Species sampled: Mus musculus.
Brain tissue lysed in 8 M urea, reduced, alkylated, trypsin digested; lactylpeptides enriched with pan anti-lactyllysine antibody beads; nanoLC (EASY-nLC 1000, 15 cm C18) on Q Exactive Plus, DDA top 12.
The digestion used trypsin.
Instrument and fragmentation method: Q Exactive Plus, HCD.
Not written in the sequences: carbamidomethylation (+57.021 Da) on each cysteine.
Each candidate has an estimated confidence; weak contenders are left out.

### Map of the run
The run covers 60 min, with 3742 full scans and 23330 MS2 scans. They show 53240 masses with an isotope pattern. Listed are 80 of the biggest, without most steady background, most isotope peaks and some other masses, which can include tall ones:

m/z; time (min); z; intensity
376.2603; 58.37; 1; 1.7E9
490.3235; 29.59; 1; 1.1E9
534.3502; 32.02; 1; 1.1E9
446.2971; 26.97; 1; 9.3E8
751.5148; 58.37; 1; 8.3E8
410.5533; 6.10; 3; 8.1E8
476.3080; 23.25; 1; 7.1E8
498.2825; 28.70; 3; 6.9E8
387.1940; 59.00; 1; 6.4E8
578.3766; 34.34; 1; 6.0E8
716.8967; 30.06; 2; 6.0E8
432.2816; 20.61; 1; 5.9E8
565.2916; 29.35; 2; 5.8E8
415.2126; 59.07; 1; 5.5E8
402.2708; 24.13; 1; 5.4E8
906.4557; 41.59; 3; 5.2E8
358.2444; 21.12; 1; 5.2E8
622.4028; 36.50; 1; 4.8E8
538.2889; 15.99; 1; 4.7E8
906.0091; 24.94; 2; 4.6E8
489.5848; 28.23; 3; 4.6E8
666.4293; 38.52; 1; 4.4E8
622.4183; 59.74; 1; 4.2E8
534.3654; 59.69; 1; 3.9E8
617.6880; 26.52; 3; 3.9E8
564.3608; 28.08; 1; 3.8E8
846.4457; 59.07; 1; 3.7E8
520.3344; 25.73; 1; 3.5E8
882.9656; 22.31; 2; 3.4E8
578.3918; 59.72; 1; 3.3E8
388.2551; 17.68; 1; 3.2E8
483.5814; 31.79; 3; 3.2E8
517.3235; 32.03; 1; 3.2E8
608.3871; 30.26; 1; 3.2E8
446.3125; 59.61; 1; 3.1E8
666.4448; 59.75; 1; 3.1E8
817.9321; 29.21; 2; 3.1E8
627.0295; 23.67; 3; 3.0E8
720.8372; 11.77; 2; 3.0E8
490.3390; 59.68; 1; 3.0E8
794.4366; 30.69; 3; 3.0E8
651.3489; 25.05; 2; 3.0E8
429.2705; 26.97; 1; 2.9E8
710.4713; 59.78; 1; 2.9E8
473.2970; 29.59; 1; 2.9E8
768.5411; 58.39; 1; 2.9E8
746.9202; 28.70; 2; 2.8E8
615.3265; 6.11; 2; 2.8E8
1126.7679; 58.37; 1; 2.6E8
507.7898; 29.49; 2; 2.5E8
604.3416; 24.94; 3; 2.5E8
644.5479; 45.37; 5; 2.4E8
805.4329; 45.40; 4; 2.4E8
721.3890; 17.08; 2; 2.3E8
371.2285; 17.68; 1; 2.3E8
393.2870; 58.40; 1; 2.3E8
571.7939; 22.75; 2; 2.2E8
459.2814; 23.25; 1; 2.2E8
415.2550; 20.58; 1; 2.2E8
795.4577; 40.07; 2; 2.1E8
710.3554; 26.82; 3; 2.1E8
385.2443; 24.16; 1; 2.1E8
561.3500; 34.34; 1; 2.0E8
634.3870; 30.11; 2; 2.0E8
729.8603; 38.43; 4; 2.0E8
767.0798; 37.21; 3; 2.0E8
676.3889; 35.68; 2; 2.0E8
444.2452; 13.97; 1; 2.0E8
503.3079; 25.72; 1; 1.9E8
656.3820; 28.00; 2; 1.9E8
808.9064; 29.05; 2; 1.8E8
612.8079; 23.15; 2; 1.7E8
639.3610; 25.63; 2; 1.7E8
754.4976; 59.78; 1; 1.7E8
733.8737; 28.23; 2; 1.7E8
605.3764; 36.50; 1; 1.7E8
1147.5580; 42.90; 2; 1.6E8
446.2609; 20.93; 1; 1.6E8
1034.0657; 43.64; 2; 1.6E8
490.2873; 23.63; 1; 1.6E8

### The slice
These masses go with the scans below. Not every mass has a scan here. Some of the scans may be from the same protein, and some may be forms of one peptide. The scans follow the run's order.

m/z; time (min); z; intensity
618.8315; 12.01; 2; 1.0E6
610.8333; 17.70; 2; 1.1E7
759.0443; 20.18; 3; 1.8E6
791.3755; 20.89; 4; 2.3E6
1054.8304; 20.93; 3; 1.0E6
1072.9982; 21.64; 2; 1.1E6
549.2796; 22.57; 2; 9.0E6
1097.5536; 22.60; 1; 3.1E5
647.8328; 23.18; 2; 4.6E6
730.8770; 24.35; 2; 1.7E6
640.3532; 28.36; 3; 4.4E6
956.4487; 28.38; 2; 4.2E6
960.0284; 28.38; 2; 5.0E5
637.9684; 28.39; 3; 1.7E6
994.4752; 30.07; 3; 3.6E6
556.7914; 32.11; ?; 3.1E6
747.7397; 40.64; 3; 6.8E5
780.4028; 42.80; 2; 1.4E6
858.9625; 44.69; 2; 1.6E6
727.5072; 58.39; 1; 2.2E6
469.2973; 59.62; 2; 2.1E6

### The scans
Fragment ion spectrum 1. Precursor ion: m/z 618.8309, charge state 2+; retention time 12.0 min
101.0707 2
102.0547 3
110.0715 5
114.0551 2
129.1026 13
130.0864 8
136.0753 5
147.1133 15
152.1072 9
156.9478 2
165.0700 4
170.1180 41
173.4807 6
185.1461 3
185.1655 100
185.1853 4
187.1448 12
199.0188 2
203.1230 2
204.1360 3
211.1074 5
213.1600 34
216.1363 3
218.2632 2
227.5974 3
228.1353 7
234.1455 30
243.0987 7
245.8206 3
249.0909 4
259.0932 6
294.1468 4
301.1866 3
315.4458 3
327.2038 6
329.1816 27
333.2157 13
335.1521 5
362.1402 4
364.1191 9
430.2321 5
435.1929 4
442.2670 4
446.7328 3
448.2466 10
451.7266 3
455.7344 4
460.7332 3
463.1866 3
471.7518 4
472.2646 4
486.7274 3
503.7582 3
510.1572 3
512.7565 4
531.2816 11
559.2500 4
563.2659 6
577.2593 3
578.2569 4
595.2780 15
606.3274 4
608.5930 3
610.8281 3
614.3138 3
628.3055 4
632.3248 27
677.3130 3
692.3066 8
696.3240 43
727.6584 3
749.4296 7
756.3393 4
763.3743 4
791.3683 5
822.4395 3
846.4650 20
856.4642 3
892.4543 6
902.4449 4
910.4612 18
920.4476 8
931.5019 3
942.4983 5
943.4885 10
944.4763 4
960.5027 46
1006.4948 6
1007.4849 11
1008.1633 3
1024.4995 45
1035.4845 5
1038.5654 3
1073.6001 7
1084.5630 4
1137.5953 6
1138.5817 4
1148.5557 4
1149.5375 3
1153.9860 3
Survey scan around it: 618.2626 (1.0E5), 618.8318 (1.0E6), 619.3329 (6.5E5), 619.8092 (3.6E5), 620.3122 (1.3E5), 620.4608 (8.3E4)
Possible sequences:
1) VLNK[+86.0368]TM[+15.9949]DVSK (90%)
From: Proteasome subunit alpha type-4 (Psma4, Q9R1P0)
Assigned peaks: [(129.1026, "y_1-H2O"), (130.0864, "y_1-NH3"), (147.1133, "y_1"), (185.1655, "a_2"), (213.1600, "b_2"), (216.1363, "y_2-H2O"), (228.1353, "int LN"), (234.1455, "y_2"), (249.0909, "int TM[+15.9949]"), (301.1866, "int NK[+86.0368]-CO"), (327.2038, "b_3"), (329.1816, "int NK[+86.0368]"), (333.2157, "y_3"), (362.1402, "int M[+15.9949]DV"), (364.1191, "int TM[+15.9949]D"), (430.2321, "y_4-H2O"), (442.2670, "int LNK[+86.0368]"), (446.7328, "y_7-H2O++"), (448.2466, "y_4"), (455.7344, "y_7++"), (463.1866, "int TM[+15.9949]DV"), (512.7565, "y_8++"), (531.2816, "y_5-CH4SO"), (577.2593, "y_5-H2O"), (578.2569, "y_5-NH3"), (595.2780, "y_5"), (632.3248, "y_6-CH4SO"), (696.3240, "y_6"), (846.4650, "y_7-CH4SO"), (892.4543, "y_7-H2O"), (910.4612, "y_7"), (960.5027, "y_8-CH4SO"), (1006.4948, "y_8-H2O"), (1007.4849, "y_8-NH3"), (1024.4995, "y_8"), (1137.5953, "y_9")]

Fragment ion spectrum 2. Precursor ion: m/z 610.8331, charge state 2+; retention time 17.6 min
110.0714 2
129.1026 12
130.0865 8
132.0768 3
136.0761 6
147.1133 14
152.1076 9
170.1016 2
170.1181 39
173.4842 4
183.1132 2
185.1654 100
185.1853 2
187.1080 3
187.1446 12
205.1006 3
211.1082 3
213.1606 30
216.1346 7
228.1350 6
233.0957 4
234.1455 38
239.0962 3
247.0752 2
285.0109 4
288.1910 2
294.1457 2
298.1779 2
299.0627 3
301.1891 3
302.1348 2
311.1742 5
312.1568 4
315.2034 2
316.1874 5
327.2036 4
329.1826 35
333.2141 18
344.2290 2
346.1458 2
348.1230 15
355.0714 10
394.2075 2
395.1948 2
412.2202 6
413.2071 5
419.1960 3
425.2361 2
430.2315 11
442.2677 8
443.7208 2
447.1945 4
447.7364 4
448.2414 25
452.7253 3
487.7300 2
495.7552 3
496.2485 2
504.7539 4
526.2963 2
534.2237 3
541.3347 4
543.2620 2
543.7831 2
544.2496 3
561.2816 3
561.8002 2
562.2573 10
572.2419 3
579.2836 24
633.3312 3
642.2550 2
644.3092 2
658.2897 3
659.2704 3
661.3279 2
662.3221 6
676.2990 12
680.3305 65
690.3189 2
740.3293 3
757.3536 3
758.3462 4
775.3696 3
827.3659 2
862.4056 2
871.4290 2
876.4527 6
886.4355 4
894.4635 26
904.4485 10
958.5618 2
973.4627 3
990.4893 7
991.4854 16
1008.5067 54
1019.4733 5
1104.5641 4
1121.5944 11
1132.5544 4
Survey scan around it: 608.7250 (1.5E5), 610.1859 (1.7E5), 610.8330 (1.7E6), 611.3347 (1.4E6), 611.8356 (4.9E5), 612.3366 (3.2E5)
Compared with scan 1, the neutral mass is about 16.00 Da lighter. Shared peaks include scan 1's b_2, b_3, y_1, y_2, y_3 and y_4. Moved by the same mass, divided by the ion's charge: scan 1's y_5 to 579.2836, y_6 to 680.3305, y_7 to 894.4635, y_7++ to 447.7364, y_8 to 1008.5067.
Possible sequences:
1) VLNK[+86.0368]TMDVSK (90%)
From: Proteasome subunit alpha type-4 (Psma4, Q9R1P0)
Assigned peaks: [(129.1026, "y_1-H2O"), (130.0865, "y_1-NH3"), (147.1133, "y_1"), (185.1654, "a_2"), (187.1080, "int VS"), (205.1006, "int TM-CO"), (213.1606, "b_2"), (216.1346, "y_2-H2O"), (228.1350, "int LN"), (233.0957, "int TM"), (234.1455, "y_2"), (247.0752, "int MD"), (301.1891, "int NK[+86.0368]-CO"), (302.1348, "int DVS"), (315.2034, "y_3-H2O"), (316.1874, "y_3-NH3"), (327.2036, "b_3"), (329.1826, "int NK[+86.0368]"), (333.2141, "y_3"), (346.1458, "int MDV"), (348.1230, "int TMD"), (430.2315, "y_4-H2O"), (442.2677, "int LNK[+86.0368]"), (447.1945, "int TMDV"), (447.7364, "y_7++"), (448.2414, "y_4"), (495.7552, "y_8-H2O++"), (496.2485, "y_8-NH3++"), (504.7539, "y_8++"), (541.3347, "b_4"), (562.2573, "y_5-NH3"), (579.2836, "y_5"), (662.3221, "y_6-H2O"), (680.3305, "y_6"), (871.4290, "b_7-NH3"), (876.4527, "y_7-H2O"), (894.4635, "y_7"), (990.4893, "y_8-H2O"), (991.4854, "y_8-NH3"), (1008.5067, "y_8"), (1104.5641, "y_9-NH3"), (1121.5944, "y_9")]

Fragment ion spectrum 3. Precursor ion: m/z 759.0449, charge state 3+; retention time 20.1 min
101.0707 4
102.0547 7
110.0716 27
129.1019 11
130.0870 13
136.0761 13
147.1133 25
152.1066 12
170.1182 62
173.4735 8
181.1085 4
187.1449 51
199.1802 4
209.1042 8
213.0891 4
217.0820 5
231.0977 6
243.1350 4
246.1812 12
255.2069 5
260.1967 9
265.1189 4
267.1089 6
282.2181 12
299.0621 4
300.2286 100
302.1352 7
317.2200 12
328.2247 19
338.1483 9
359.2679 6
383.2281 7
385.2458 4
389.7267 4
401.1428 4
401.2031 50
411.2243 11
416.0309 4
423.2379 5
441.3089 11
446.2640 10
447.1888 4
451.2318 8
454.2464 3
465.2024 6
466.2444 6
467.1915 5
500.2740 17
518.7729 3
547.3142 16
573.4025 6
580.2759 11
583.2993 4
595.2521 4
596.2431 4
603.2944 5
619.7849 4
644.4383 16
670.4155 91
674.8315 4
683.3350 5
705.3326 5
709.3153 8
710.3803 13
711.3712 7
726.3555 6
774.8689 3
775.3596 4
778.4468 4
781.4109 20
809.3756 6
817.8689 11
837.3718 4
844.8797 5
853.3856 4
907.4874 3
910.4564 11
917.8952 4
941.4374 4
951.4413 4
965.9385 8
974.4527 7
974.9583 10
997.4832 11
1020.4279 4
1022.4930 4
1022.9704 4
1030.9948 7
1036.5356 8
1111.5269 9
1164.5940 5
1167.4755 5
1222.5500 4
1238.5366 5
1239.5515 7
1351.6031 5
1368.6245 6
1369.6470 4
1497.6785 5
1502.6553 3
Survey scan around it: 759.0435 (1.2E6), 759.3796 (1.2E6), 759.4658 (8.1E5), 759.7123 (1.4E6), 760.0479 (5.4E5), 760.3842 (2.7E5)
Possible sequences:
1) K[+86.0368]LLEAHEEQNSEAYTEAVK (90%)
From: Beta-soluble NSF attachment protein (Napb, P28663)
Assigned peaks: [(101.0707, "Q immonium"), (102.0547, "E immonium"), (110.0716, "H immonium"), (129.1019, "y_1-H2O"), (130.0870, "y_1-NH3"), (136.0761, "Y immonium"), (147.1133, "y_1"), (181.1085, "int AH-CO"), (187.1449, "a_1"), (209.1042, "int AH"), (213.0891, "int TE-H2O"), (217.0820, "int SE"), (231.0977, "int TE"), (243.1350, "int LE"), (246.1812, "y_2"), (265.1189, "int YT"), (267.1089, "int HE"), (300.2286, "a_2"), (302.1352, "int TEA"), (317.2200, "y_3"), (328.2247, "b_2"), (338.1483, "int EAH"), (389.7267, "b_6++"), (401.2031, "int TEAV"), (441.3089, "b_3"), (446.2640, "y_4"), (451.2318, "int LEAH"), (454.2464, "b_7++"), (465.2024, "int EAYT"), (467.1915, "int EAHE"), (518.7729, "b_8++"), (547.3142, "y_5"), (674.8315, "b_11-NH3++"), (683.3350, "b_11++"), (710.3803, "y_6"), (774.8689, "b_13-NH3++"), (778.4468, "b_6"), (781.4109, "y_7"), (817.8689, "y_14++"), (844.8797, "y_15-NH3++"), (853.3856, "y_15++"), (907.4874, "b_7"), (910.4564, "y_8"), (917.8952, "y_16++"), (965.9385, "y_17-NH3++"), (974.4527, "y_17++"), (974.9583, "y_17++ M+1"), (997.4832, "y_9"), (1022.4930, "y_18-NH3++"), (1030.9948, "y_18++"), (1036.5356, "b_8"), (1111.5269, "y_10"), (1164.5940, "b_9"), (1222.5500, "y_11-NH3"), (1351.6031, "y_12-NH3"), (1368.6245, "y_12"), (1497.6785, "y_13")]

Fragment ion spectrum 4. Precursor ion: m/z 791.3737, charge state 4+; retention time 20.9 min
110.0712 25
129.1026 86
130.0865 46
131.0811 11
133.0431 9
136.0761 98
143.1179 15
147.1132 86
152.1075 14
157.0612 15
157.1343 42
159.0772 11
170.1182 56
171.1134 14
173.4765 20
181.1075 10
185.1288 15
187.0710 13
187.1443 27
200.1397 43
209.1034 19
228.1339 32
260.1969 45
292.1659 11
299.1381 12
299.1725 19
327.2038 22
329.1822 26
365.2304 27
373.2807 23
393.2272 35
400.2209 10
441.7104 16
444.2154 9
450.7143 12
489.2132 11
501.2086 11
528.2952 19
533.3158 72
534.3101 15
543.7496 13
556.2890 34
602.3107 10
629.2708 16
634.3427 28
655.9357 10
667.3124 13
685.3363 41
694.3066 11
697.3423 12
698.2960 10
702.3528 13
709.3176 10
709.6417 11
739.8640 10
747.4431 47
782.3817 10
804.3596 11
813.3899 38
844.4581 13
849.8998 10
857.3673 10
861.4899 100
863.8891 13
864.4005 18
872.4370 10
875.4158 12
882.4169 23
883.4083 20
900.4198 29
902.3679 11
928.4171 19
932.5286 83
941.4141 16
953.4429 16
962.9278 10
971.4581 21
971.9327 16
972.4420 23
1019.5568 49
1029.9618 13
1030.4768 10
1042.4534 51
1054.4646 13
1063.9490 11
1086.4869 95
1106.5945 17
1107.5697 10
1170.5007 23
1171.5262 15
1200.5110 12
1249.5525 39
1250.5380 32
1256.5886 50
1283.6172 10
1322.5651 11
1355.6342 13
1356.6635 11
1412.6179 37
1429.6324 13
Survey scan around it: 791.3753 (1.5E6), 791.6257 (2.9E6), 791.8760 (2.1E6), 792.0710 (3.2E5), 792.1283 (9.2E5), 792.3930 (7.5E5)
Possible sequences:
1) AIAHYEQSADYYKGEESNSSANK[+86.0368]CLLK (90%)
From: Beta-soluble NSF attachment protein (Napb, P28663) (or a close relative)
Assigned peaks: [(110.0712, "H immonium"), (129.1026, "y_1-H2O"), (130.0865, "y_1-NH3"), (131.0811, "int SA-CO"), (133.0431, "C(cam) immonium"), (136.0761, "Y immonium"), (147.1132, "y_1"), (157.1343, "a_2"), (159.0772, "int SA"), (181.1075, "int AH-CO"), (185.1288, "b_2"), (187.0710, "int AD"), (187.1443, "y_3++"), (209.1034, "int AH"), (260.1969, "y_2"), (292.1659, "int YK"), (329.1822, "int NK[+86.0368]"), (365.2304, "a_4"), (373.2807, "y_3"), (393.2272, "b_4"), (400.2209, "int ANK[+86.0368]"), (441.7104, "b_8-H2O++"), (450.7143, "b_8++"), (489.2132, "int NK[+86.0368]C"), (501.2086, "int AHYE"), (528.2952, "a_5"), (533.3158, "y_4"), (543.7496, "b_10++"), (556.2890, "b_5"), (602.3107, "y_10-NH3++"), (667.3124, "b_6-H2O"), (685.3363, "b_6"), (698.2960, "b_12-NH3++"), (747.4431, "y_5"), (813.3899, "b_7"), (844.4581, "y_6-NH3"), (861.4899, "y_6"), (863.8891, "b_15++"), (882.4169, "b_8-H2O"), (883.4083, "b_8-NH3"), (900.4198, "b_8"), (928.4171, "b_16++"), (932.5286, "y_7"), (953.4429, "b_9-H2O"), (962.9278, "b_17-H2O++"), (971.4581, "b_9"), (971.9327, "b_17++"), (972.4420, "b_17++ M+1"), (1019.5568, "y_8"), (1030.4768, "y_17-NH3++"), (1063.9490, "b_19-NH3++"), (1086.4869, "b_10"), (1106.5945, "y_9"), (1249.5525, "b_11"), (1412.6179, "b_12")]

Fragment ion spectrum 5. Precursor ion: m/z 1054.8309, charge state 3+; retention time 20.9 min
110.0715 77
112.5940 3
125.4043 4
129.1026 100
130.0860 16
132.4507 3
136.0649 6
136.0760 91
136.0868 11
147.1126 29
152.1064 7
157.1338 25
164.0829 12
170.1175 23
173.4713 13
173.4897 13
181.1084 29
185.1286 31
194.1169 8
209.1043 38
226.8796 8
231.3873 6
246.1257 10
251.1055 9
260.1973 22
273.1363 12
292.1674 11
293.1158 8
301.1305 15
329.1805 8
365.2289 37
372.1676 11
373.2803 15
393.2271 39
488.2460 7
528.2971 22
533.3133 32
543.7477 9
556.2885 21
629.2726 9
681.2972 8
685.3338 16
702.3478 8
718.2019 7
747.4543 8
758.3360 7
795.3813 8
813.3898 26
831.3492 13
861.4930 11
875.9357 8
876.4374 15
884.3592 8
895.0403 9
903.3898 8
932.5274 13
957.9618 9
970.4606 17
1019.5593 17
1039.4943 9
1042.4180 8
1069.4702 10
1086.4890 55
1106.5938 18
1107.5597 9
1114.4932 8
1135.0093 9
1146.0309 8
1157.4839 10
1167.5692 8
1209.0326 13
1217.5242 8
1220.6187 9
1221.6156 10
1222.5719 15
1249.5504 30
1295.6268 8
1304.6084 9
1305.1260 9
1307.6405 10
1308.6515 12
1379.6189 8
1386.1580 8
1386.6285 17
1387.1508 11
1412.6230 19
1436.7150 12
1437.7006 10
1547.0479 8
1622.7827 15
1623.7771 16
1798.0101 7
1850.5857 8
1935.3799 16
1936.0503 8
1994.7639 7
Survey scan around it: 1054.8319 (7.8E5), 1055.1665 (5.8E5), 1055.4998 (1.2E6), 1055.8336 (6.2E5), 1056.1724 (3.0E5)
Same neutral mass as scan 4, in a different charge state and at about the same time. The peaks in common include scan 4's y_2, y_3, y_4, y_5, y_6, y_7, y_8 and y_9.
Possible sequences:
1) AIAHYEQSADYYKGEESNSSANK[+86.0368]CLLK (90%)
From: Beta-soluble NSF attachment protein (Napb, P28663) (or a close relative)
Assigned peaks: [(110.0715, "H immonium"), (129.1026, "y_1-H2O"), (130.0860, "y_1-NH3"), (136.0760, "Y immonium"), (147.1126, "y_1"), (157.1338, "a_2"), (181.1084, "int AH-CO"), (185.1286, "b_2"), (209.1043, "int AH"), (260.1973, "y_2"), (273.1363, "int HY-CO"), (292.1674, "int YK"), (293.1158, "int YE"), (301.1305, "int HY"), (329.1805, "int NK[+86.0368]"), (365.2289, "a_4"), (372.1676, "int AHY"), (373.2803, "y_3"), (393.2271, "b_4"), (528.2971, "a_5"), (533.3133, "y_4"), (543.7477, "b_10++"), (556.2885, "b_5"), (685.3338, "b_6"), (747.4543, "y_5"), (795.3813, "b_7-H2O"), (813.3898, "b_7"), (861.4930, "y_6"), (875.9357, "y_15++"), (876.4374, "y_15++ M+1"), (932.5274, "y_7"), (1019.5593, "y_8"), (1069.4702, "b_10-NH3"), (1086.4890, "b_10"), (1106.5938, "y_9"), (1220.6187, "y_10"), (1221.6156, "y_10 M+1"), (1249.5504, "b_11"), (1412.6230, "b_12"), (1436.7150, "y_12"), (1622.7827, "y_14"), (1623.7771, "y_14 M+1")]

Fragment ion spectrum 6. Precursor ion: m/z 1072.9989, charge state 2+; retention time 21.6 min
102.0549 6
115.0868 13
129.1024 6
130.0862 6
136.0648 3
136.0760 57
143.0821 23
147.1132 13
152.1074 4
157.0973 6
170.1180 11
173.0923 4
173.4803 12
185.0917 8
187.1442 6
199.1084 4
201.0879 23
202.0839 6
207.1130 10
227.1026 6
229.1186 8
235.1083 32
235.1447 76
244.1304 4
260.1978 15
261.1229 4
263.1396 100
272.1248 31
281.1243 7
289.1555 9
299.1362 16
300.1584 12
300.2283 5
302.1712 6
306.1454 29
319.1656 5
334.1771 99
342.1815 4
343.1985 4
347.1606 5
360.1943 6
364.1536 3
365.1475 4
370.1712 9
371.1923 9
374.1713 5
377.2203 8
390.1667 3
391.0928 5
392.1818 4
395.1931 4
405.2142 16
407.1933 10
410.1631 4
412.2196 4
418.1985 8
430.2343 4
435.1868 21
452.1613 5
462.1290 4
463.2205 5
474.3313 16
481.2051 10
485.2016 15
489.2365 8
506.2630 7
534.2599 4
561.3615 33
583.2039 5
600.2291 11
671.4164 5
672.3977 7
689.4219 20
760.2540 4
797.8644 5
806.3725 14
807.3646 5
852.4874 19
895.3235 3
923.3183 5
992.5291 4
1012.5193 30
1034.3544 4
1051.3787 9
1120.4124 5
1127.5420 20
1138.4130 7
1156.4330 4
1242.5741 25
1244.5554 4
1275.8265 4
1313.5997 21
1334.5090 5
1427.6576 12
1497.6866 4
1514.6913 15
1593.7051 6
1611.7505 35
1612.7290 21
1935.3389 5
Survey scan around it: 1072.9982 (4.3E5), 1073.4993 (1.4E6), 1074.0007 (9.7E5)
Possible sequences:
1) VYAAEPSNADDCYQSK[+86.0368]LK (90%)
From: Serine racemase (Srr, Q9QZX7)
Assigned peaks: [(102.0549, "E immonium"), (115.0868, "int AA-CO"), (129.1024, "y_1-H2O"), (130.0862, "y_1-NH3"), (136.0760, "Y immonium"), (143.0821, "int AA"), (147.1132, "y_1"), (157.0973, "int PS-CO"), (173.0923, "int AE-CO"), (185.0917, "int PS"), (199.1084, "int EP-CO"), (201.0879, "int AE"), (202.0839, "int SN"), (207.1130, "int YA-CO"), (227.1026, "int EP"), (235.1083, "int YA"), (235.1447, "a_2"), (260.1978, "y_2"), (263.1396, "b_2"), (272.1248, "int AAE"), (281.1243, "int PSN-H2O"), (299.1362, "int PSN"), (302.1712, "int SK[+86.0368]"), (306.1454, "int YAA"), (334.1771, "b_3"), (370.1712, "int PSNA"), (377.2203, "a_4"), (391.0928, "int DDC"), (405.2142, "b_4"), (412.2196, "int QSK[+86.0368]-H2O"), (430.2343, "int QSK[+86.0368]"), (435.1868, "int YAAE"), (452.1613, "int CYQ"), (462.1290, "int ADDC"), (474.3313, "y_3"), (485.2016, "int PSNAD"), (506.2630, "a_5"), (534.2599, "b_5"), (561.3615, "y_4"), (600.2291, "int PSNADD"), (671.4164, "y_5-H2O"), (672.3977, "y_5-NH3"), (689.4219, "y_5"), (797.8644, "y_13-NH3++"), (806.3725, "y_13++"), (852.4874, "y_6"), (1012.5193, "y_7"), (1127.5420, "y_8"), (1242.5741, "y_9"), (1313.5997, "y_10"), (1427.6576, "y_11"), (1514.6913, "y_12"), (1611.7505, "y_13")]

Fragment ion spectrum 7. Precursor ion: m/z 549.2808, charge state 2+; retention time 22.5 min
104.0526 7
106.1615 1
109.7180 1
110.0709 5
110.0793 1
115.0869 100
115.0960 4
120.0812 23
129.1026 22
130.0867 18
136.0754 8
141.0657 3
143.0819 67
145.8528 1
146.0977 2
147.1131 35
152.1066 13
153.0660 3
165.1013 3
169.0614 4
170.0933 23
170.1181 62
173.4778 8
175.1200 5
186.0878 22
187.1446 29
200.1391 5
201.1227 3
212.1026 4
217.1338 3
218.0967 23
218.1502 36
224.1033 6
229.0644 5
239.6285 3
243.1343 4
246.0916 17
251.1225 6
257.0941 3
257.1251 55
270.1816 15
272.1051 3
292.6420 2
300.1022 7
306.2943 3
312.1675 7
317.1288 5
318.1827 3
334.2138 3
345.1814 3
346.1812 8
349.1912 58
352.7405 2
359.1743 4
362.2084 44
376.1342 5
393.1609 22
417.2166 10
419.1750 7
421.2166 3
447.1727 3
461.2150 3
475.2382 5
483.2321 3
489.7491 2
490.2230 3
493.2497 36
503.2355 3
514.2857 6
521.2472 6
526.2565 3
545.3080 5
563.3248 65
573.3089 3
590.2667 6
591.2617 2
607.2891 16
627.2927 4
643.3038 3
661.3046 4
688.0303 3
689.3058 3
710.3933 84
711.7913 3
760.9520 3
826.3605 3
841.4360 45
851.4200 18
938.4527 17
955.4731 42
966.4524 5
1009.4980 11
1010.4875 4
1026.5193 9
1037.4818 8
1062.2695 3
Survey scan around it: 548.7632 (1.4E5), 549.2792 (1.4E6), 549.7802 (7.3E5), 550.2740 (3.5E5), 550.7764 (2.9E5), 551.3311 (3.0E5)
Possible sequences:
1) AANMFK[+86.0368]MAK (90%)
From: Beta-soluble NSF attachment protein (Napb, P28663) (or a close relative)
Assigned peaks: [(104.0526, "M immonium"), (115.0869, "a_2"), (120.0812, "F immonium"), (129.1026, "y_1-H2O"), (130.0867, "y_1-NH3"), (143.0819, "b_2"), (147.1131, "y_1"), (186.0878, "int AN"), (200.1391, "y_2-H2O"), (201.1227, "y_2-NH3"), (218.0967, "int NM-CO"), (218.1502, "y_2"), (246.0916, "int NM"), (257.1251, "b_3"), (317.1288, "int ANM"), (318.1827, "int K[+86.0368]M-CO"), (334.2138, "int FK[+86.0368]-CO"), (346.1812, "int K[+86.0368]M"), (349.1912, "y_3"), (362.2084, "int FK[+86.0368]"), (393.1609, "int NMF"), (417.2166, "int K[+86.0368]MA"), (421.2166, "y_6++"), (493.2497, "int MFK[+86.0368]"), (563.3248, "y_4"), (607.2891, "int NMFK[+86.0368]"), (710.3933, "y_5"), (841.4360, "y_6"), (938.4527, "y_7-NH3"), (955.4731, "y_7"), (1026.5193, "y_8")]

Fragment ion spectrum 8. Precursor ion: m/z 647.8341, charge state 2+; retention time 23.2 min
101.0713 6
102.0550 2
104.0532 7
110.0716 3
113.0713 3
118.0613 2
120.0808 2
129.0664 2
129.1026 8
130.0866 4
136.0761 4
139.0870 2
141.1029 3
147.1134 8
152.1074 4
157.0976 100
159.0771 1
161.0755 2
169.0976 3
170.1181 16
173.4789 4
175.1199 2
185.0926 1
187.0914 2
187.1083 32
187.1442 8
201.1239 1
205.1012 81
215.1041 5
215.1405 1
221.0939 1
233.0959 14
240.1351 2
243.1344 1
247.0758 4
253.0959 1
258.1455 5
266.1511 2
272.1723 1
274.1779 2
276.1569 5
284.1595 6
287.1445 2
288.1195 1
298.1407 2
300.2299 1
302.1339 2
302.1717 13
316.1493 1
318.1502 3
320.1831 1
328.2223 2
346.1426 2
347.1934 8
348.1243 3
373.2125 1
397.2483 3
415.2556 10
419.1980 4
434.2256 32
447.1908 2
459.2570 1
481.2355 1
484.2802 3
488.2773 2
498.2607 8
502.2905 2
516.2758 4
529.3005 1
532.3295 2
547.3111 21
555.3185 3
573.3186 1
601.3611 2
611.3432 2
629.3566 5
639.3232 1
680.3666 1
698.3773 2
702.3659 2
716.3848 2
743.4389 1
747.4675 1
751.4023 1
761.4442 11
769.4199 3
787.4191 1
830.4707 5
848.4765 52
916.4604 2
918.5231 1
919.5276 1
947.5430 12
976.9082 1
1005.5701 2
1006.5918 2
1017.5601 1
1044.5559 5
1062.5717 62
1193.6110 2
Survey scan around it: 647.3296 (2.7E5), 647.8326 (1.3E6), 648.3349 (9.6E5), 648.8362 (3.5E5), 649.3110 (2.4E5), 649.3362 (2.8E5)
Possible sequences:
1) TMDVSK[+86.0368]LSAEK (90%)
From: Proteasome subunit alpha type-4 (Psma4, Q9R1P0)
Assigned peaks: [(102.0550, "E immonium"), (104.0532, "M immonium"), (129.1026, "y_1-H2O"), (130.0866, "y_1-NH3"), (147.1134, "y_1"), (159.0771, "int SA"), (169.0976, "int VS-H2O"), (187.1083, "int VS"), (201.1239, "int LS"), (205.1012, "a_2"), (215.1041, "int DV"), (233.0959, "b_2"), (247.0758, "int MD"), (258.1455, "y_2-H2O"), (274.1779, "int SK[+86.0368]-CO"), (276.1569, "y_2"), (284.1595, "int SK[+86.0368]-H2O"), (288.1195, "int SAE"), (300.2299, "int K[+86.0368]L-CO"), (302.1339, "int DVS"), (302.1717, "int SK[+86.0368]"), (328.2223, "int K[+86.0368]L"), (346.1426, "int MDV"), (347.1934, "y_3"), (348.1243, "b_3"), (397.2483, "int SK[+86.0368]L-H2O"), (415.2556, "int SK[+86.0368]L"), (419.1980, "a_4"), (434.2256, "y_4"), (447.1908, "b_4"), (502.2905, "int SK[+86.0368]LS"), (529.3005, "y_5-H2O"), (547.3111, "y_5"), (639.3232, "precursor-NH3++"), (743.4389, "y_6-H2O"), (761.4442, "y_6"), (830.4707, "y_7-H2O"), (848.4765, "y_7"), (947.5430, "y_8"), (1044.5559, "y_9-H2O"), (1062.5717, "y_9"), (1193.6110, "y_10")]

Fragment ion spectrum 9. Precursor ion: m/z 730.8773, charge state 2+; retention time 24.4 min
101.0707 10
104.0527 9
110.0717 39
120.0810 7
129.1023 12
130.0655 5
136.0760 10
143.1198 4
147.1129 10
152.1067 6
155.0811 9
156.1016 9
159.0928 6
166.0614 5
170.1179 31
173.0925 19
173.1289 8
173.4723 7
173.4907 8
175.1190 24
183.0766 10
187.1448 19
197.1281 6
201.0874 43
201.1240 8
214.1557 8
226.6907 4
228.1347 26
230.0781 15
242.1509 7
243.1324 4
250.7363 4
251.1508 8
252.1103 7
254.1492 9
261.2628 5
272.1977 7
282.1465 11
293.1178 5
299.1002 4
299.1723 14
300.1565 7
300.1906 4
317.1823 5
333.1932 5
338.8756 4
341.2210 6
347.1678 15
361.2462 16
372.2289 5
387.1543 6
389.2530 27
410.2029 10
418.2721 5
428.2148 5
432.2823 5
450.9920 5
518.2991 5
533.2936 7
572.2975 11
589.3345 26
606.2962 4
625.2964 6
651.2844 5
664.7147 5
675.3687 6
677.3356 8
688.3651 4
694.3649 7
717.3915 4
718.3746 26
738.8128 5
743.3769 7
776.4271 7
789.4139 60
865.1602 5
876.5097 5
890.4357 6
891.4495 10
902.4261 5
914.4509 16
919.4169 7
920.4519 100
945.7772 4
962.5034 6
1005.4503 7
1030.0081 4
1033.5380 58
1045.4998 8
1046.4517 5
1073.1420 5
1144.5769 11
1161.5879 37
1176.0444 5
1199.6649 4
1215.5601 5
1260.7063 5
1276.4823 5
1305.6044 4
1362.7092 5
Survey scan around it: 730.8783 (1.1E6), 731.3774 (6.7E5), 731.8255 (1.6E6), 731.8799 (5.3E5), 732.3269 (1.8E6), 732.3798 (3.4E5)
Possible sequences:
1) EAVQLMAEAEK[+86.0368]R (90%)
From: Beta-soluble NSF attachment protein (Napb, P28663)
Assigned peaks: [(101.0707, "Q immonium"), (104.0527, "M immonium"), (173.0925, "a_2"), (175.1190, "y_1"), (183.0766, "b_2-H2O"), (201.0874, "b_2"), (214.1557, "int QL-CO"), (228.1347, "int VQ"), (242.1509, "int QL"), (282.1465, "b_3-H2O"), (299.1723, "int AVQ"), (300.1565, "b_3"), (341.2210, "int VQL"), (372.2289, "y_2-NH3"), (389.2530, "y_2"), (410.2029, "b_4-H2O"), (428.2148, "b_4"), (518.2991, "y_3"), (589.3345, "y_4"), (718.3746, "y_5"), (743.3769, "b_7"), (789.4139, "y_6"), (920.4519, "y_7"), (1033.5380, "y_8"), (1144.5769, "y_9-NH3"), (1161.5879, "y_9")]

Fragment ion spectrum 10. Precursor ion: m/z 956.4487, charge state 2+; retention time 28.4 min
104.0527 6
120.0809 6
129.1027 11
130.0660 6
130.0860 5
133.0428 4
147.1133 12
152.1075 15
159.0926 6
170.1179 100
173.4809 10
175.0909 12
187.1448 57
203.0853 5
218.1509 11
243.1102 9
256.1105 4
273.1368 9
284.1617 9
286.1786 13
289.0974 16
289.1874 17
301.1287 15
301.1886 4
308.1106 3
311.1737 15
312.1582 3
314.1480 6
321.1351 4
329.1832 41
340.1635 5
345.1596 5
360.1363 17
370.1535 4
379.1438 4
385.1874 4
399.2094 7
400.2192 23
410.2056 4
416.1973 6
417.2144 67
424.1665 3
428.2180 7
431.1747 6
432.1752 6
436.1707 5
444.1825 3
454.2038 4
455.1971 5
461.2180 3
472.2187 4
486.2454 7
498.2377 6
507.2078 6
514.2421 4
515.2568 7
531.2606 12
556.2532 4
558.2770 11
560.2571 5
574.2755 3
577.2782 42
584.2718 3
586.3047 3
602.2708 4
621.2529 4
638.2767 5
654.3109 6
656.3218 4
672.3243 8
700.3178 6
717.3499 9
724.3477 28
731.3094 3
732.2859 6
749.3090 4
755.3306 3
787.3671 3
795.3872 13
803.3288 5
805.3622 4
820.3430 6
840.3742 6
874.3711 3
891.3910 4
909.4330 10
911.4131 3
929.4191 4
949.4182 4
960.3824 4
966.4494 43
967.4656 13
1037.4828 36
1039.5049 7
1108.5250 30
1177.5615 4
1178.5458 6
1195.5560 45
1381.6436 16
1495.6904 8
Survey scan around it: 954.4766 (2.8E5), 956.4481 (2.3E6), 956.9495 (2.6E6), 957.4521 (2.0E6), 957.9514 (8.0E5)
Possible sequences:
1) MAK[+86.0368]NWSAAGNAFCQAAK (90%)
From: Beta-soluble NSF attachment protein (Napb, P28663)
Assigned peaks: [(104.0527, "M immonium"), (120.0809, "F immonium"), (129.1027, "y_1-H2O"), (130.0860, "y_1-NH3"), (133.0428, "C(cam) immonium"), (147.1133, "y_1"), (159.0926, "W immonium"), (175.0909, "a_2"), (203.0853, "b_2"), (218.1509, "y_2"), (243.1102, "int AGN"), (273.1368, "int NW-CO"), (286.1786, "int AK[+86.0368]"), (289.0974, "int CQ"), (289.1874, "y_3"), (301.1287, "int NW"), (301.1886, "int K[+86.0368]N-CO"), (314.1480, "int AAGN"), (329.1832, "int K[+86.0368]N"), (345.1596, "int WSA"), (360.1363, "int CQA"), (379.1438, "int AFC"), (399.2094, "b_3-H2O"), (400.2192, "y_4-NH3"), (416.1973, "int WSAA"), (417.2144, "b_3"), (431.1747, "int CQAA"), (507.2078, "int AFCQ"), (531.2606, "b_4"), (560.2571, "y_5-NH3"), (577.2782, "y_5"), (586.3047, "int AK[+86.0368]NW"), (700.3178, "b_5-NH3"), (724.3477, "y_6"), (795.3872, "y_7"), (909.4330, "y_8"), (929.4191, "b_8-NH3"), (949.4182, "y_9-NH3"), (966.4494, "y_9"), (1037.4828, "y_10"), (1108.5250, "y_11"), (1195.5560, "y_12"), (1381.6436, "y_13"), (1495.6904, "y_14")]

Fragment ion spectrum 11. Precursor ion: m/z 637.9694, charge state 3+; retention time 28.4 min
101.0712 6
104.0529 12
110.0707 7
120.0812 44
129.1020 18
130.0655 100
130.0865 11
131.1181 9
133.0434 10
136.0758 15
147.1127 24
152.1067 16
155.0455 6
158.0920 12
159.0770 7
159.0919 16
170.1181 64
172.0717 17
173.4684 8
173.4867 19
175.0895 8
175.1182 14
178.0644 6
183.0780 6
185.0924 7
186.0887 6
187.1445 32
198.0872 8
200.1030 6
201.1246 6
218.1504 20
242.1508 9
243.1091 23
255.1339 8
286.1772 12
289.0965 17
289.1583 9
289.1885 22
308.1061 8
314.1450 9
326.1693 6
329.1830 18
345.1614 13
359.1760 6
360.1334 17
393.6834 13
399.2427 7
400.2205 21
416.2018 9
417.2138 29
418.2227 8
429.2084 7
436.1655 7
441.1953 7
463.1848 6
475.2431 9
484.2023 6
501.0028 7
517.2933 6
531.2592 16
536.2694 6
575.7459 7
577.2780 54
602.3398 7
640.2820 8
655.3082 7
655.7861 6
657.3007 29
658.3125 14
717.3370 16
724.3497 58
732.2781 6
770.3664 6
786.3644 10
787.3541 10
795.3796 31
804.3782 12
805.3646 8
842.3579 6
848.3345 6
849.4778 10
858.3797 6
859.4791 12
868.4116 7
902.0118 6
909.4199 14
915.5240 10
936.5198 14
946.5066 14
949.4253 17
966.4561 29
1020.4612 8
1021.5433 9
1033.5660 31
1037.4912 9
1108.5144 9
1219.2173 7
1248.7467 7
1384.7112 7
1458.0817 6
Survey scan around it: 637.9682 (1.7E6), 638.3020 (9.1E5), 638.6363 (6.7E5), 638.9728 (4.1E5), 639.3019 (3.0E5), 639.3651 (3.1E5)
The same neutral mass as scan 10, at another charge and at about the same time. The peaks in common include that scan's y_3, y_5, y_6, y_7, y_8, y_9, y_10 and y_11.
Possible sequences:
1) MAK[+86.0368]NWSAAGNAFCQAAK (90%)
From: Beta-soluble NSF attachment protein (Napb, P28663)
Assigned peaks: [(101.0712, "Q immonium"), (104.0529, "M immonium"), (120.0812, "F immonium"), (129.1020, "y_1-H2O"), (130.0865, "y_1-NH3"), (133.0434, "C(cam) immonium"), (147.1127, "y_1"), (159.0919, "W immonium"), (175.0895, "a_2"), (200.1030, "b_3-H2O++"), (201.1246, "y_2-NH3"), (218.1504, "y_2"), (243.1091, "int AGN"), (289.1885, "y_3"), (314.1450, "int AAGN"), (359.1760, "b_5++"), (360.1334, "int CQA"), (393.6834, "b_6-H2O++"), (400.2205, "y_4-NH3"), (417.2138, "b_3"), (429.2084, "b_7-H2O++"), (436.1655, "int FCQ"), (531.2592, "b_4"), (577.2780, "y_5"), (717.3370, "b_5"), (724.3497, "y_6"), (786.3644, "b_6-H2O"), (787.3541, "b_6-NH3"), (795.3796, "y_7"), (804.3782, "b_6"), (858.3797, "b_7-NH3"), (909.4199, "y_8"), (949.4253, "y_9-NH3"), (966.4561, "y_9"), (1020.4612, "y_10-NH3"), (1037.4912, "y_10"), (1108.5144, "y_11")]

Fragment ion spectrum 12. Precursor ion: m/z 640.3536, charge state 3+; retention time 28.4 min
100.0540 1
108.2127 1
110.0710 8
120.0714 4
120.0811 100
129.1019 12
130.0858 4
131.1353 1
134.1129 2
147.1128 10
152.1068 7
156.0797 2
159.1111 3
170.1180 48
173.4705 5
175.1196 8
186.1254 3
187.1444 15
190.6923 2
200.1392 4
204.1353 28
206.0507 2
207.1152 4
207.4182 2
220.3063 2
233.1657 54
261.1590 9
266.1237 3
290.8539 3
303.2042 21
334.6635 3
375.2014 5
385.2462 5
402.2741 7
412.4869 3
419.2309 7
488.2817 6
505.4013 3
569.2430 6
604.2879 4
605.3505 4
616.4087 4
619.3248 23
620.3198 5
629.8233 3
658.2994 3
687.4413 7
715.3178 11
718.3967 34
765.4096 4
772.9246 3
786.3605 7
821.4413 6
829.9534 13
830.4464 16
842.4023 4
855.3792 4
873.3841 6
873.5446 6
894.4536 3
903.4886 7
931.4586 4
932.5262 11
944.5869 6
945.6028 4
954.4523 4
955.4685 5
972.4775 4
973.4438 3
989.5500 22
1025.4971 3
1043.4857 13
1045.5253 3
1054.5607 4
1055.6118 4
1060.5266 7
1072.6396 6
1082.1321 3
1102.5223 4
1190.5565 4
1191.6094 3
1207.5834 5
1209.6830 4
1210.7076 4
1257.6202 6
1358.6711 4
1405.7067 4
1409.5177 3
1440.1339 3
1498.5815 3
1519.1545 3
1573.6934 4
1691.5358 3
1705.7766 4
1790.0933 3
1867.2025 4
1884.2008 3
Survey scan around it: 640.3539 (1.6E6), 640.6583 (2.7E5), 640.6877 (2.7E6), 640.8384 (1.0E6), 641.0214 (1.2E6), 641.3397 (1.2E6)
Possible sequences:
1) LFGGSFTHQASVAK[+86.0368]VVGK (90%)
From: Tripeptidyl-peptidase 1 (Tpp1, O89023)
Assigned peaks: [(110.0710, "H immonium"), (120.0811, "F immonium"), (129.1019, "y_1-H2O"), (130.0858, "y_1-NH3"), (147.1128, "y_1"), (152.1068, "y_3++"), (186.1254, "y_2-H2O"), (204.1353, "y_2"), (233.1657, "a_2"), (261.1590, "b_2"), (266.1237, "int HQ"), (303.2042, "y_3"), (375.2014, "b_4"), (385.2462, "y_4-NH3"), (402.2741, "y_4"), (605.3505, "y_11++"), (616.4087, "y_5"), (687.4413, "y_6"), (772.9246, "y_14++"), (821.4413, "y_16-NH3++"), (829.9534, "y_16++"), (873.5446, "y_8"), (903.4886, "y_17++"), (944.5869, "y_9"), (1055.6118, "y_10-NH3"), (1072.6396, "y_10"), (1209.6830, "y_11")]

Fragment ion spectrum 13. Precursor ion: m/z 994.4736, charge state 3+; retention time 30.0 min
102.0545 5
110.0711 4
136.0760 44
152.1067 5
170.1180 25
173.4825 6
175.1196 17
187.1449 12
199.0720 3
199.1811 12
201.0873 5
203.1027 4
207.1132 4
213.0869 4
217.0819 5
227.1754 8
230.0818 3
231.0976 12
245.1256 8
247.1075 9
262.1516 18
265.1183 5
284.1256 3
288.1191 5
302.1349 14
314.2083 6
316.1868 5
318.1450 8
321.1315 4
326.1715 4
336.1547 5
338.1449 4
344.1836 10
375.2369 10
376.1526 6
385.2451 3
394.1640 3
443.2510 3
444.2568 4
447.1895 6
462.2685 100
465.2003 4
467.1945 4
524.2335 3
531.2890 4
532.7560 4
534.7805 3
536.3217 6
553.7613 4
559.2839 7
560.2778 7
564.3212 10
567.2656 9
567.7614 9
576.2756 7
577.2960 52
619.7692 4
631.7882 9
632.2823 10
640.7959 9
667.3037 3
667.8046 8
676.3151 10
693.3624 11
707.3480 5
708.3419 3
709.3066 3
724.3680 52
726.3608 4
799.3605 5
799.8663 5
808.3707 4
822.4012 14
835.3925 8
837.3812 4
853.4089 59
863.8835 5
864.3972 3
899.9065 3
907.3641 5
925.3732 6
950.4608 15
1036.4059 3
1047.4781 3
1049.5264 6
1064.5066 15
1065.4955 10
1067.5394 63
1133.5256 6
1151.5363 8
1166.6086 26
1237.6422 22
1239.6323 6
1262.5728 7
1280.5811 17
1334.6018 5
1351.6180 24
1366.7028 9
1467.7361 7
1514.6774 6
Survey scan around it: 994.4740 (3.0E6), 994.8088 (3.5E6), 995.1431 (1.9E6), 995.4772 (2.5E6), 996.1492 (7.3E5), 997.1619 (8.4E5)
Possible sequences:
1) LLEAHEEQNSEAYTEAVK[+86.0368]EFDSISR (90%)
From: Beta-soluble NSF attachment protein (Napb, P28663)
Assigned peaks: [(102.0545, "E immonium"), (110.0711, "H immonium"), (136.0760, "Y immonium"), (175.1196, "y_1"), (199.0720, "int SE-H2O"), (199.1811, "a_2"), (201.0873, "int EA"), (203.1027, "int TE-CO"), (213.0869, "int TE-H2O"), (217.0819, "int SE"), (227.1754, "b_2"), (231.0976, "int TE"), (245.1256, "y_2-NH3"), (247.1075, "int YT-H2O"), (262.1516, "y_2"), (265.1183, "int YT"), (284.1256, "int TEA-H2O"), (288.1191, "int SEA"), (302.1349, "int TEA"), (314.2083, "int VK[+86.0368]"), (316.1868, "int K[+86.0368]E-CO"), (318.1450, "int AYT-H2O"), (326.1715, "int K[+86.0368]E-H2O"), (336.1547, "int AYT"), (338.1449, "int EAH"), (344.1836, "int K[+86.0368]E"), (375.2369, "y_3"), (376.1526, "int YTE-H2O"), (385.2451, "int AVK[+86.0368]"), (394.1640, "int YTE"), (443.2510, "int VK[+86.0368]E"), (444.2568, "y_4-H2O"), (462.2685, "y_4"), (465.2003, "int EAYT"), (532.7560, "b_9++"), (536.3217, "a_5"), (559.2839, "y_5-H2O"), (564.3212, "b_5"), (567.2656, "b_10-H2O++"), (567.7614, "b_10-NH3++"), (576.2756, "b_10++"), (577.2960, "y_5"), (631.7882, "b_11-H2O++"), (632.2823, "b_11-NH3++"), (640.7959, "b_11++"), (667.3037, "b_12-H2O++"), (667.8046, "b_12-NH3++"), (676.3151, "b_12++"), (693.3624, "b_6"), (724.3680, "y_6"), (799.3605, "b_14-H2O++"), (799.8663, "b_14-H2O++ M+1"), (808.3707, "b_14++"), (822.4012, "b_7"), (835.3925, "y_7-H2O"), (853.4089, "y_7"), (863.8835, "b_15-H2O++"), (950.4608, "b_8"), (1047.4781, "b_9-NH3"), (1049.5264, "y_8-H2O"), (1064.5066, "b_9"), (1067.5394, "y_8"), (1133.5256, "b_10-H2O"), (1151.5363, "b_10"), (1166.6086, "y_9"), (1237.6422, "y_10"), (1262.5728, "b_11-H2O"), (1280.5811, "b_11"), (1334.6018, "b_12-NH3"), (1351.6180, "b_12"), (1467.7361, "y_12"), (1514.6774, "b_13")]

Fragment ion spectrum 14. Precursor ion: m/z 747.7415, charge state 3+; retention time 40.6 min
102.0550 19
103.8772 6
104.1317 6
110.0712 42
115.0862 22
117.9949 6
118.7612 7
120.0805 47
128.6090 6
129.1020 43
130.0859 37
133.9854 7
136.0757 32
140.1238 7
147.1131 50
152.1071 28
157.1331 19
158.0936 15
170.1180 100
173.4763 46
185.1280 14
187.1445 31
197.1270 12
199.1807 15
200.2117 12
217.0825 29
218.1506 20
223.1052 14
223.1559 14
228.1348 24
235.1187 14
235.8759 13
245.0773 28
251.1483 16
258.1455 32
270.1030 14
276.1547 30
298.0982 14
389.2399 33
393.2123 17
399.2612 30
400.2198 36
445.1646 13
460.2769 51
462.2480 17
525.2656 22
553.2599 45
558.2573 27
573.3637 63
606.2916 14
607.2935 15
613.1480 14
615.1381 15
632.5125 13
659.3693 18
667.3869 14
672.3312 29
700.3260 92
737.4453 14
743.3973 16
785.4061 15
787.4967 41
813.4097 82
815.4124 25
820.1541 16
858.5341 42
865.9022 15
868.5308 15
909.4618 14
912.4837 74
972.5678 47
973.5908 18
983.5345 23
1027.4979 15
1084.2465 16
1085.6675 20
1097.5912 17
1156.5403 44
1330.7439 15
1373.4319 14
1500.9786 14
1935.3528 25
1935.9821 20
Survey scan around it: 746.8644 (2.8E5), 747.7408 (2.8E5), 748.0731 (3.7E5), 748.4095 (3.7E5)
Possible sequences:
1) AALCHFIVDELNAK[+86.0368]LALEK (90%)
From: Beta-soluble NSF attachment protein (Napb, P28663)
Assigned peaks: [(102.0550, "E immonium"), (110.0712, "H immonium"), (115.0862, "a_2"), (120.0805, "F immonium"), (129.1020, "y_1-H2O"), (130.0859, "y_1-NH3"), (147.1131, "y_1"), (157.1331, "int AL-CO"), (185.1280, "int AL"), (217.0825, "int DE-CO"), (228.1348, "int LN"), (245.0773, "int DE"), (258.1455, "y_2-H2O"), (270.1030, "int CH-CO"), (276.1547, "y_2"), (298.0982, "int CH"), (389.2399, "y_3"), (399.2612, "int AK[+86.0368]L"), (400.2198, "int NAK[+86.0368]"), (445.1646, "int CHF"), (460.2769, "y_4"), (525.2656, "a_5"), (553.2599, "b_5"), (573.3637, "y_5"), (672.3312, "a_6"), (700.3260, "b_6"), (787.4967, "y_6"), (813.4097, "b_7"), (858.5341, "y_7"), (912.4837, "b_8"), (972.5678, "y_8"), (983.5345, "b_17++"), (1027.4979, "b_9"), (1085.6675, "y_9"), (1156.5403, "b_10")]

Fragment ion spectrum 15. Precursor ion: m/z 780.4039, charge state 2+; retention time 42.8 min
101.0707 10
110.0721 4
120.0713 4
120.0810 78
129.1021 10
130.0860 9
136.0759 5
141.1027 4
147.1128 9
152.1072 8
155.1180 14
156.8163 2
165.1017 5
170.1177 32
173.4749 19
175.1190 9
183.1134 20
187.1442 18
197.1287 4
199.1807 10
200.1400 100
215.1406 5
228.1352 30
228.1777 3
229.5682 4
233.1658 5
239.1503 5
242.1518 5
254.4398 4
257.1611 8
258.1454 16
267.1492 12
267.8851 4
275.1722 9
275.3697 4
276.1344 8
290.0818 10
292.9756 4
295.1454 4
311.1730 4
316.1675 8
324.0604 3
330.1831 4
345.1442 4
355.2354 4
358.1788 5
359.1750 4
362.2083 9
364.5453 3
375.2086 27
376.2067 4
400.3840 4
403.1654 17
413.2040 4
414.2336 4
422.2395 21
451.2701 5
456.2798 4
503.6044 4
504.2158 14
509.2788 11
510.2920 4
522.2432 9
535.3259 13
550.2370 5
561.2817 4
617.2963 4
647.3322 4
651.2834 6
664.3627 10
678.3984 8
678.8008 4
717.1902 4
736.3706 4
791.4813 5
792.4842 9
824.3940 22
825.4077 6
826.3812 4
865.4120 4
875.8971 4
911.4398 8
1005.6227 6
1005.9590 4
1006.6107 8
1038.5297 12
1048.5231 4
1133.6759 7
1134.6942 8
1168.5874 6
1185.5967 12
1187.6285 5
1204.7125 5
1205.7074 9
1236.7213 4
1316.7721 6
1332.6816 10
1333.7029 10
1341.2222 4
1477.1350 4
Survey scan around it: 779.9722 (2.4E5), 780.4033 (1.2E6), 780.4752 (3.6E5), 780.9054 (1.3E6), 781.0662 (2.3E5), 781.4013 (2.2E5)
Possible sequences:
1) NLFFK[+86.0368]CELFQK (90%)
From: Serine racemase (Srr, Q9QZX7)
Assigned peaks: [(101.0707, "Q immonium"), (120.0810, "F immonium"), (129.1021, "y_1-H2O"), (130.0860, "y_1-NH3"), (147.1128, "y_1"), (200.1400, "a_2"), (228.1352, "b_2"), (257.1611, "y_2-H2O"), (258.1454, "y_2-NH3"), (267.1492, "int FF-CO"), (275.1722, "y_2"), (276.1344, "int FQ"), (290.0818, "int CE"), (295.1454, "int FF"), (358.1788, "b_3-NH3"), (362.2083, "int FK[+86.0368]"), (375.2086, "b_3"), (403.1654, "int CEL"), (422.2395, "y_3"), (504.2158, "int K[+86.0368]CE"), (509.2788, "int FFK[+86.0368]"), (535.3259, "y_4"), (550.2370, "int CELF"), (617.2963, "int K[+86.0368]CEL"), (647.3322, "y_5-NH3"), (651.2834, "int FK[+86.0368]CE"), (664.3627, "y_5"), (824.3940, "y_6"), (1038.5297, "y_7"), (1168.5874, "y_8-NH3"), (1185.5967, "y_8"), (1332.6816, "y_9")]

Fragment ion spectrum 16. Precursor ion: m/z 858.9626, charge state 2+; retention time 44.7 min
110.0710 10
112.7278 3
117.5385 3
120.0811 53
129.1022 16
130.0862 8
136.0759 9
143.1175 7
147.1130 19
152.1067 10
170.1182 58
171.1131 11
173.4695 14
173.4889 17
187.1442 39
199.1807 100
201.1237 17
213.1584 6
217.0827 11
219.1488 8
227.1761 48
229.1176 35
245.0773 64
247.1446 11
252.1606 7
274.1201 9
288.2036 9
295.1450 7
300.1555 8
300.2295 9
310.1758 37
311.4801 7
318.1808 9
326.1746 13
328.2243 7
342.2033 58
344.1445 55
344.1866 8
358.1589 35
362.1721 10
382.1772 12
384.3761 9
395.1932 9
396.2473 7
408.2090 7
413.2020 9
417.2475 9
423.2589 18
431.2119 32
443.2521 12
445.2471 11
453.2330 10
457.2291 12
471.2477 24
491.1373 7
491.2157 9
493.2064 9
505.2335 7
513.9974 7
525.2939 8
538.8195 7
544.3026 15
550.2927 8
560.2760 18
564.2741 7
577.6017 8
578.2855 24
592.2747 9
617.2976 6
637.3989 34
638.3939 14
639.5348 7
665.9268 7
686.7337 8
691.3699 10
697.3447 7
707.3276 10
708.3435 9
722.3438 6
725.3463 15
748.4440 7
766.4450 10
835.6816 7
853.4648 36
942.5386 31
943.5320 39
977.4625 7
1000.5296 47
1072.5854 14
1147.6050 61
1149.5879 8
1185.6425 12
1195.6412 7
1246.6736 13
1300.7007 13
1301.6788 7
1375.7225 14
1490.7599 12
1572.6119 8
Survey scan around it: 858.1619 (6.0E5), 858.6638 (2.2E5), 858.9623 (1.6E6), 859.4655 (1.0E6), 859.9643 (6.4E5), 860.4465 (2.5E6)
Possible sequences:
1) LLDEVFFSEK[+86.0368]IYK (90%)
From: Proteasome subunit alpha type-4 (Psma4, Q9R1P0)
Assigned peaks: [(120.0811, "F immonium"), (129.1022, "y_1-H2O"), (130.0862, "y_1-NH3"), (136.0759, "Y immonium"), (147.1130, "y_1"), (199.1807, "a_2"), (227.1761, "b_2"), (310.1758, "y_2"), (342.2033, "b_3"), (344.1445, "int DEV"), (358.1589, "int LDE"), (382.1772, "int FFS"), (413.2020, "int SEK[+86.0368]-H2O"), (423.2589, "y_3"), (431.2119, "int SEK[+86.0368]"), (443.2521, "a_4"), (453.2330, "b_4-H2O"), (457.2291, "int LDEV"), (471.2477, "b_4"), (491.2157, "int DEVF"), (544.3026, "int SEK[+86.0368]I"), (578.2855, "int FSEK[+86.0368]"), (637.3989, "y_4"), (766.4450, "y_5"), (853.4648, "y_6"), (1000.5296, "y_7"), (1147.6050, "y_8"), (1246.6736, "y_9"), (1375.7225, "y_10"), (1490.7599, "y_11")]

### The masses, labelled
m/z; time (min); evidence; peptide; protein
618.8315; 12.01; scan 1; VLNK[+86.0368]TM[+15.9949]DVSK; Psma4
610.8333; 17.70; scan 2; VLNK[+86.0368]TMDVSK; Psma4
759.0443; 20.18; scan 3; K[+86.0368]LLEAHEEQNSEAYTEAVK; Napb
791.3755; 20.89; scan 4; AIAHYEQSADYYKGEESNSSANK[+86.0368]CLLK; Napb (or a close relative)
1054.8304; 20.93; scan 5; AIAHYEQSADYYKGEESNSSANK[+86.0368]CLLK; Napb (or a close relative)
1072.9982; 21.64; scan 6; VYAAEPSNADDCYQSK[+86.0368]LK; Srr
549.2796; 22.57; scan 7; AANMFK[+86.0368]MAK; Napb (or a close relative)
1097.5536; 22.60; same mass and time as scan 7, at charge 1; AANMFK[+86.0368]MAK; Napb (or a close relative)
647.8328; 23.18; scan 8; TMDVSK[+86.0368]LSAEK; Psma4
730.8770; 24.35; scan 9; EAVQLMAEAEK[+86.0368]R; Napb
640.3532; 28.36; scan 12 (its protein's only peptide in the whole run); LFGGSFTHQASVAK[+86.0368]VVGK; Tpp1 (rests on one peptide)
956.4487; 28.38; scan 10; MAK[+86.0368]NWSAAGNAFCQAAK; Napb
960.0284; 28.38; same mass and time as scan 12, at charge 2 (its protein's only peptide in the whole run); LFGGSFTHQASVAK[+86.0368]VVGK; Tpp1 (rests on one peptide)
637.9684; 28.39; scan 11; MAK[+86.0368]NWSAAGNAFCQAAK; Napb
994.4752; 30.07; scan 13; LLEAHEEQNSEAYTEAVK[+86.0368]EFDSISR; Napb
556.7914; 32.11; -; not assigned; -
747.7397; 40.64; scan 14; AALCHFIVDELNAK[+86.0368]LALEK; Napb
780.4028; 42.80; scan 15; NLFFK[+86.0368]CELFQK; Srr
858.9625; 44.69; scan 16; LLDEVFFSEK[+86.0368]IYK; Psma4
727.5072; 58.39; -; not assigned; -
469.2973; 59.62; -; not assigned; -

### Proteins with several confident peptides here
- Scans 1, 2, 8 and 16: 3 peptides of Proteasome subunit alpha type-4 (Psma4, Q9R1P0). These scans cover residues 55-67 and 196-210 of its 261 residues.
- Scans 3, 4, 5, 7, 9, 10, 11, 13 and 14: 7 peptides of Beta-soluble NSF attachment protein (Napb, P28663). These scans cover residues 9-20, 48-70, 141-167, 209-227 and 246-271 of its 298 residues. 2 of the peptides could also come from a close relative.
- Scans 6 and 15: 2 peptides of Serine racemase (Srr, Q9QZX7). These scans cover residues 41-51 and 206-223 of its 339 residues.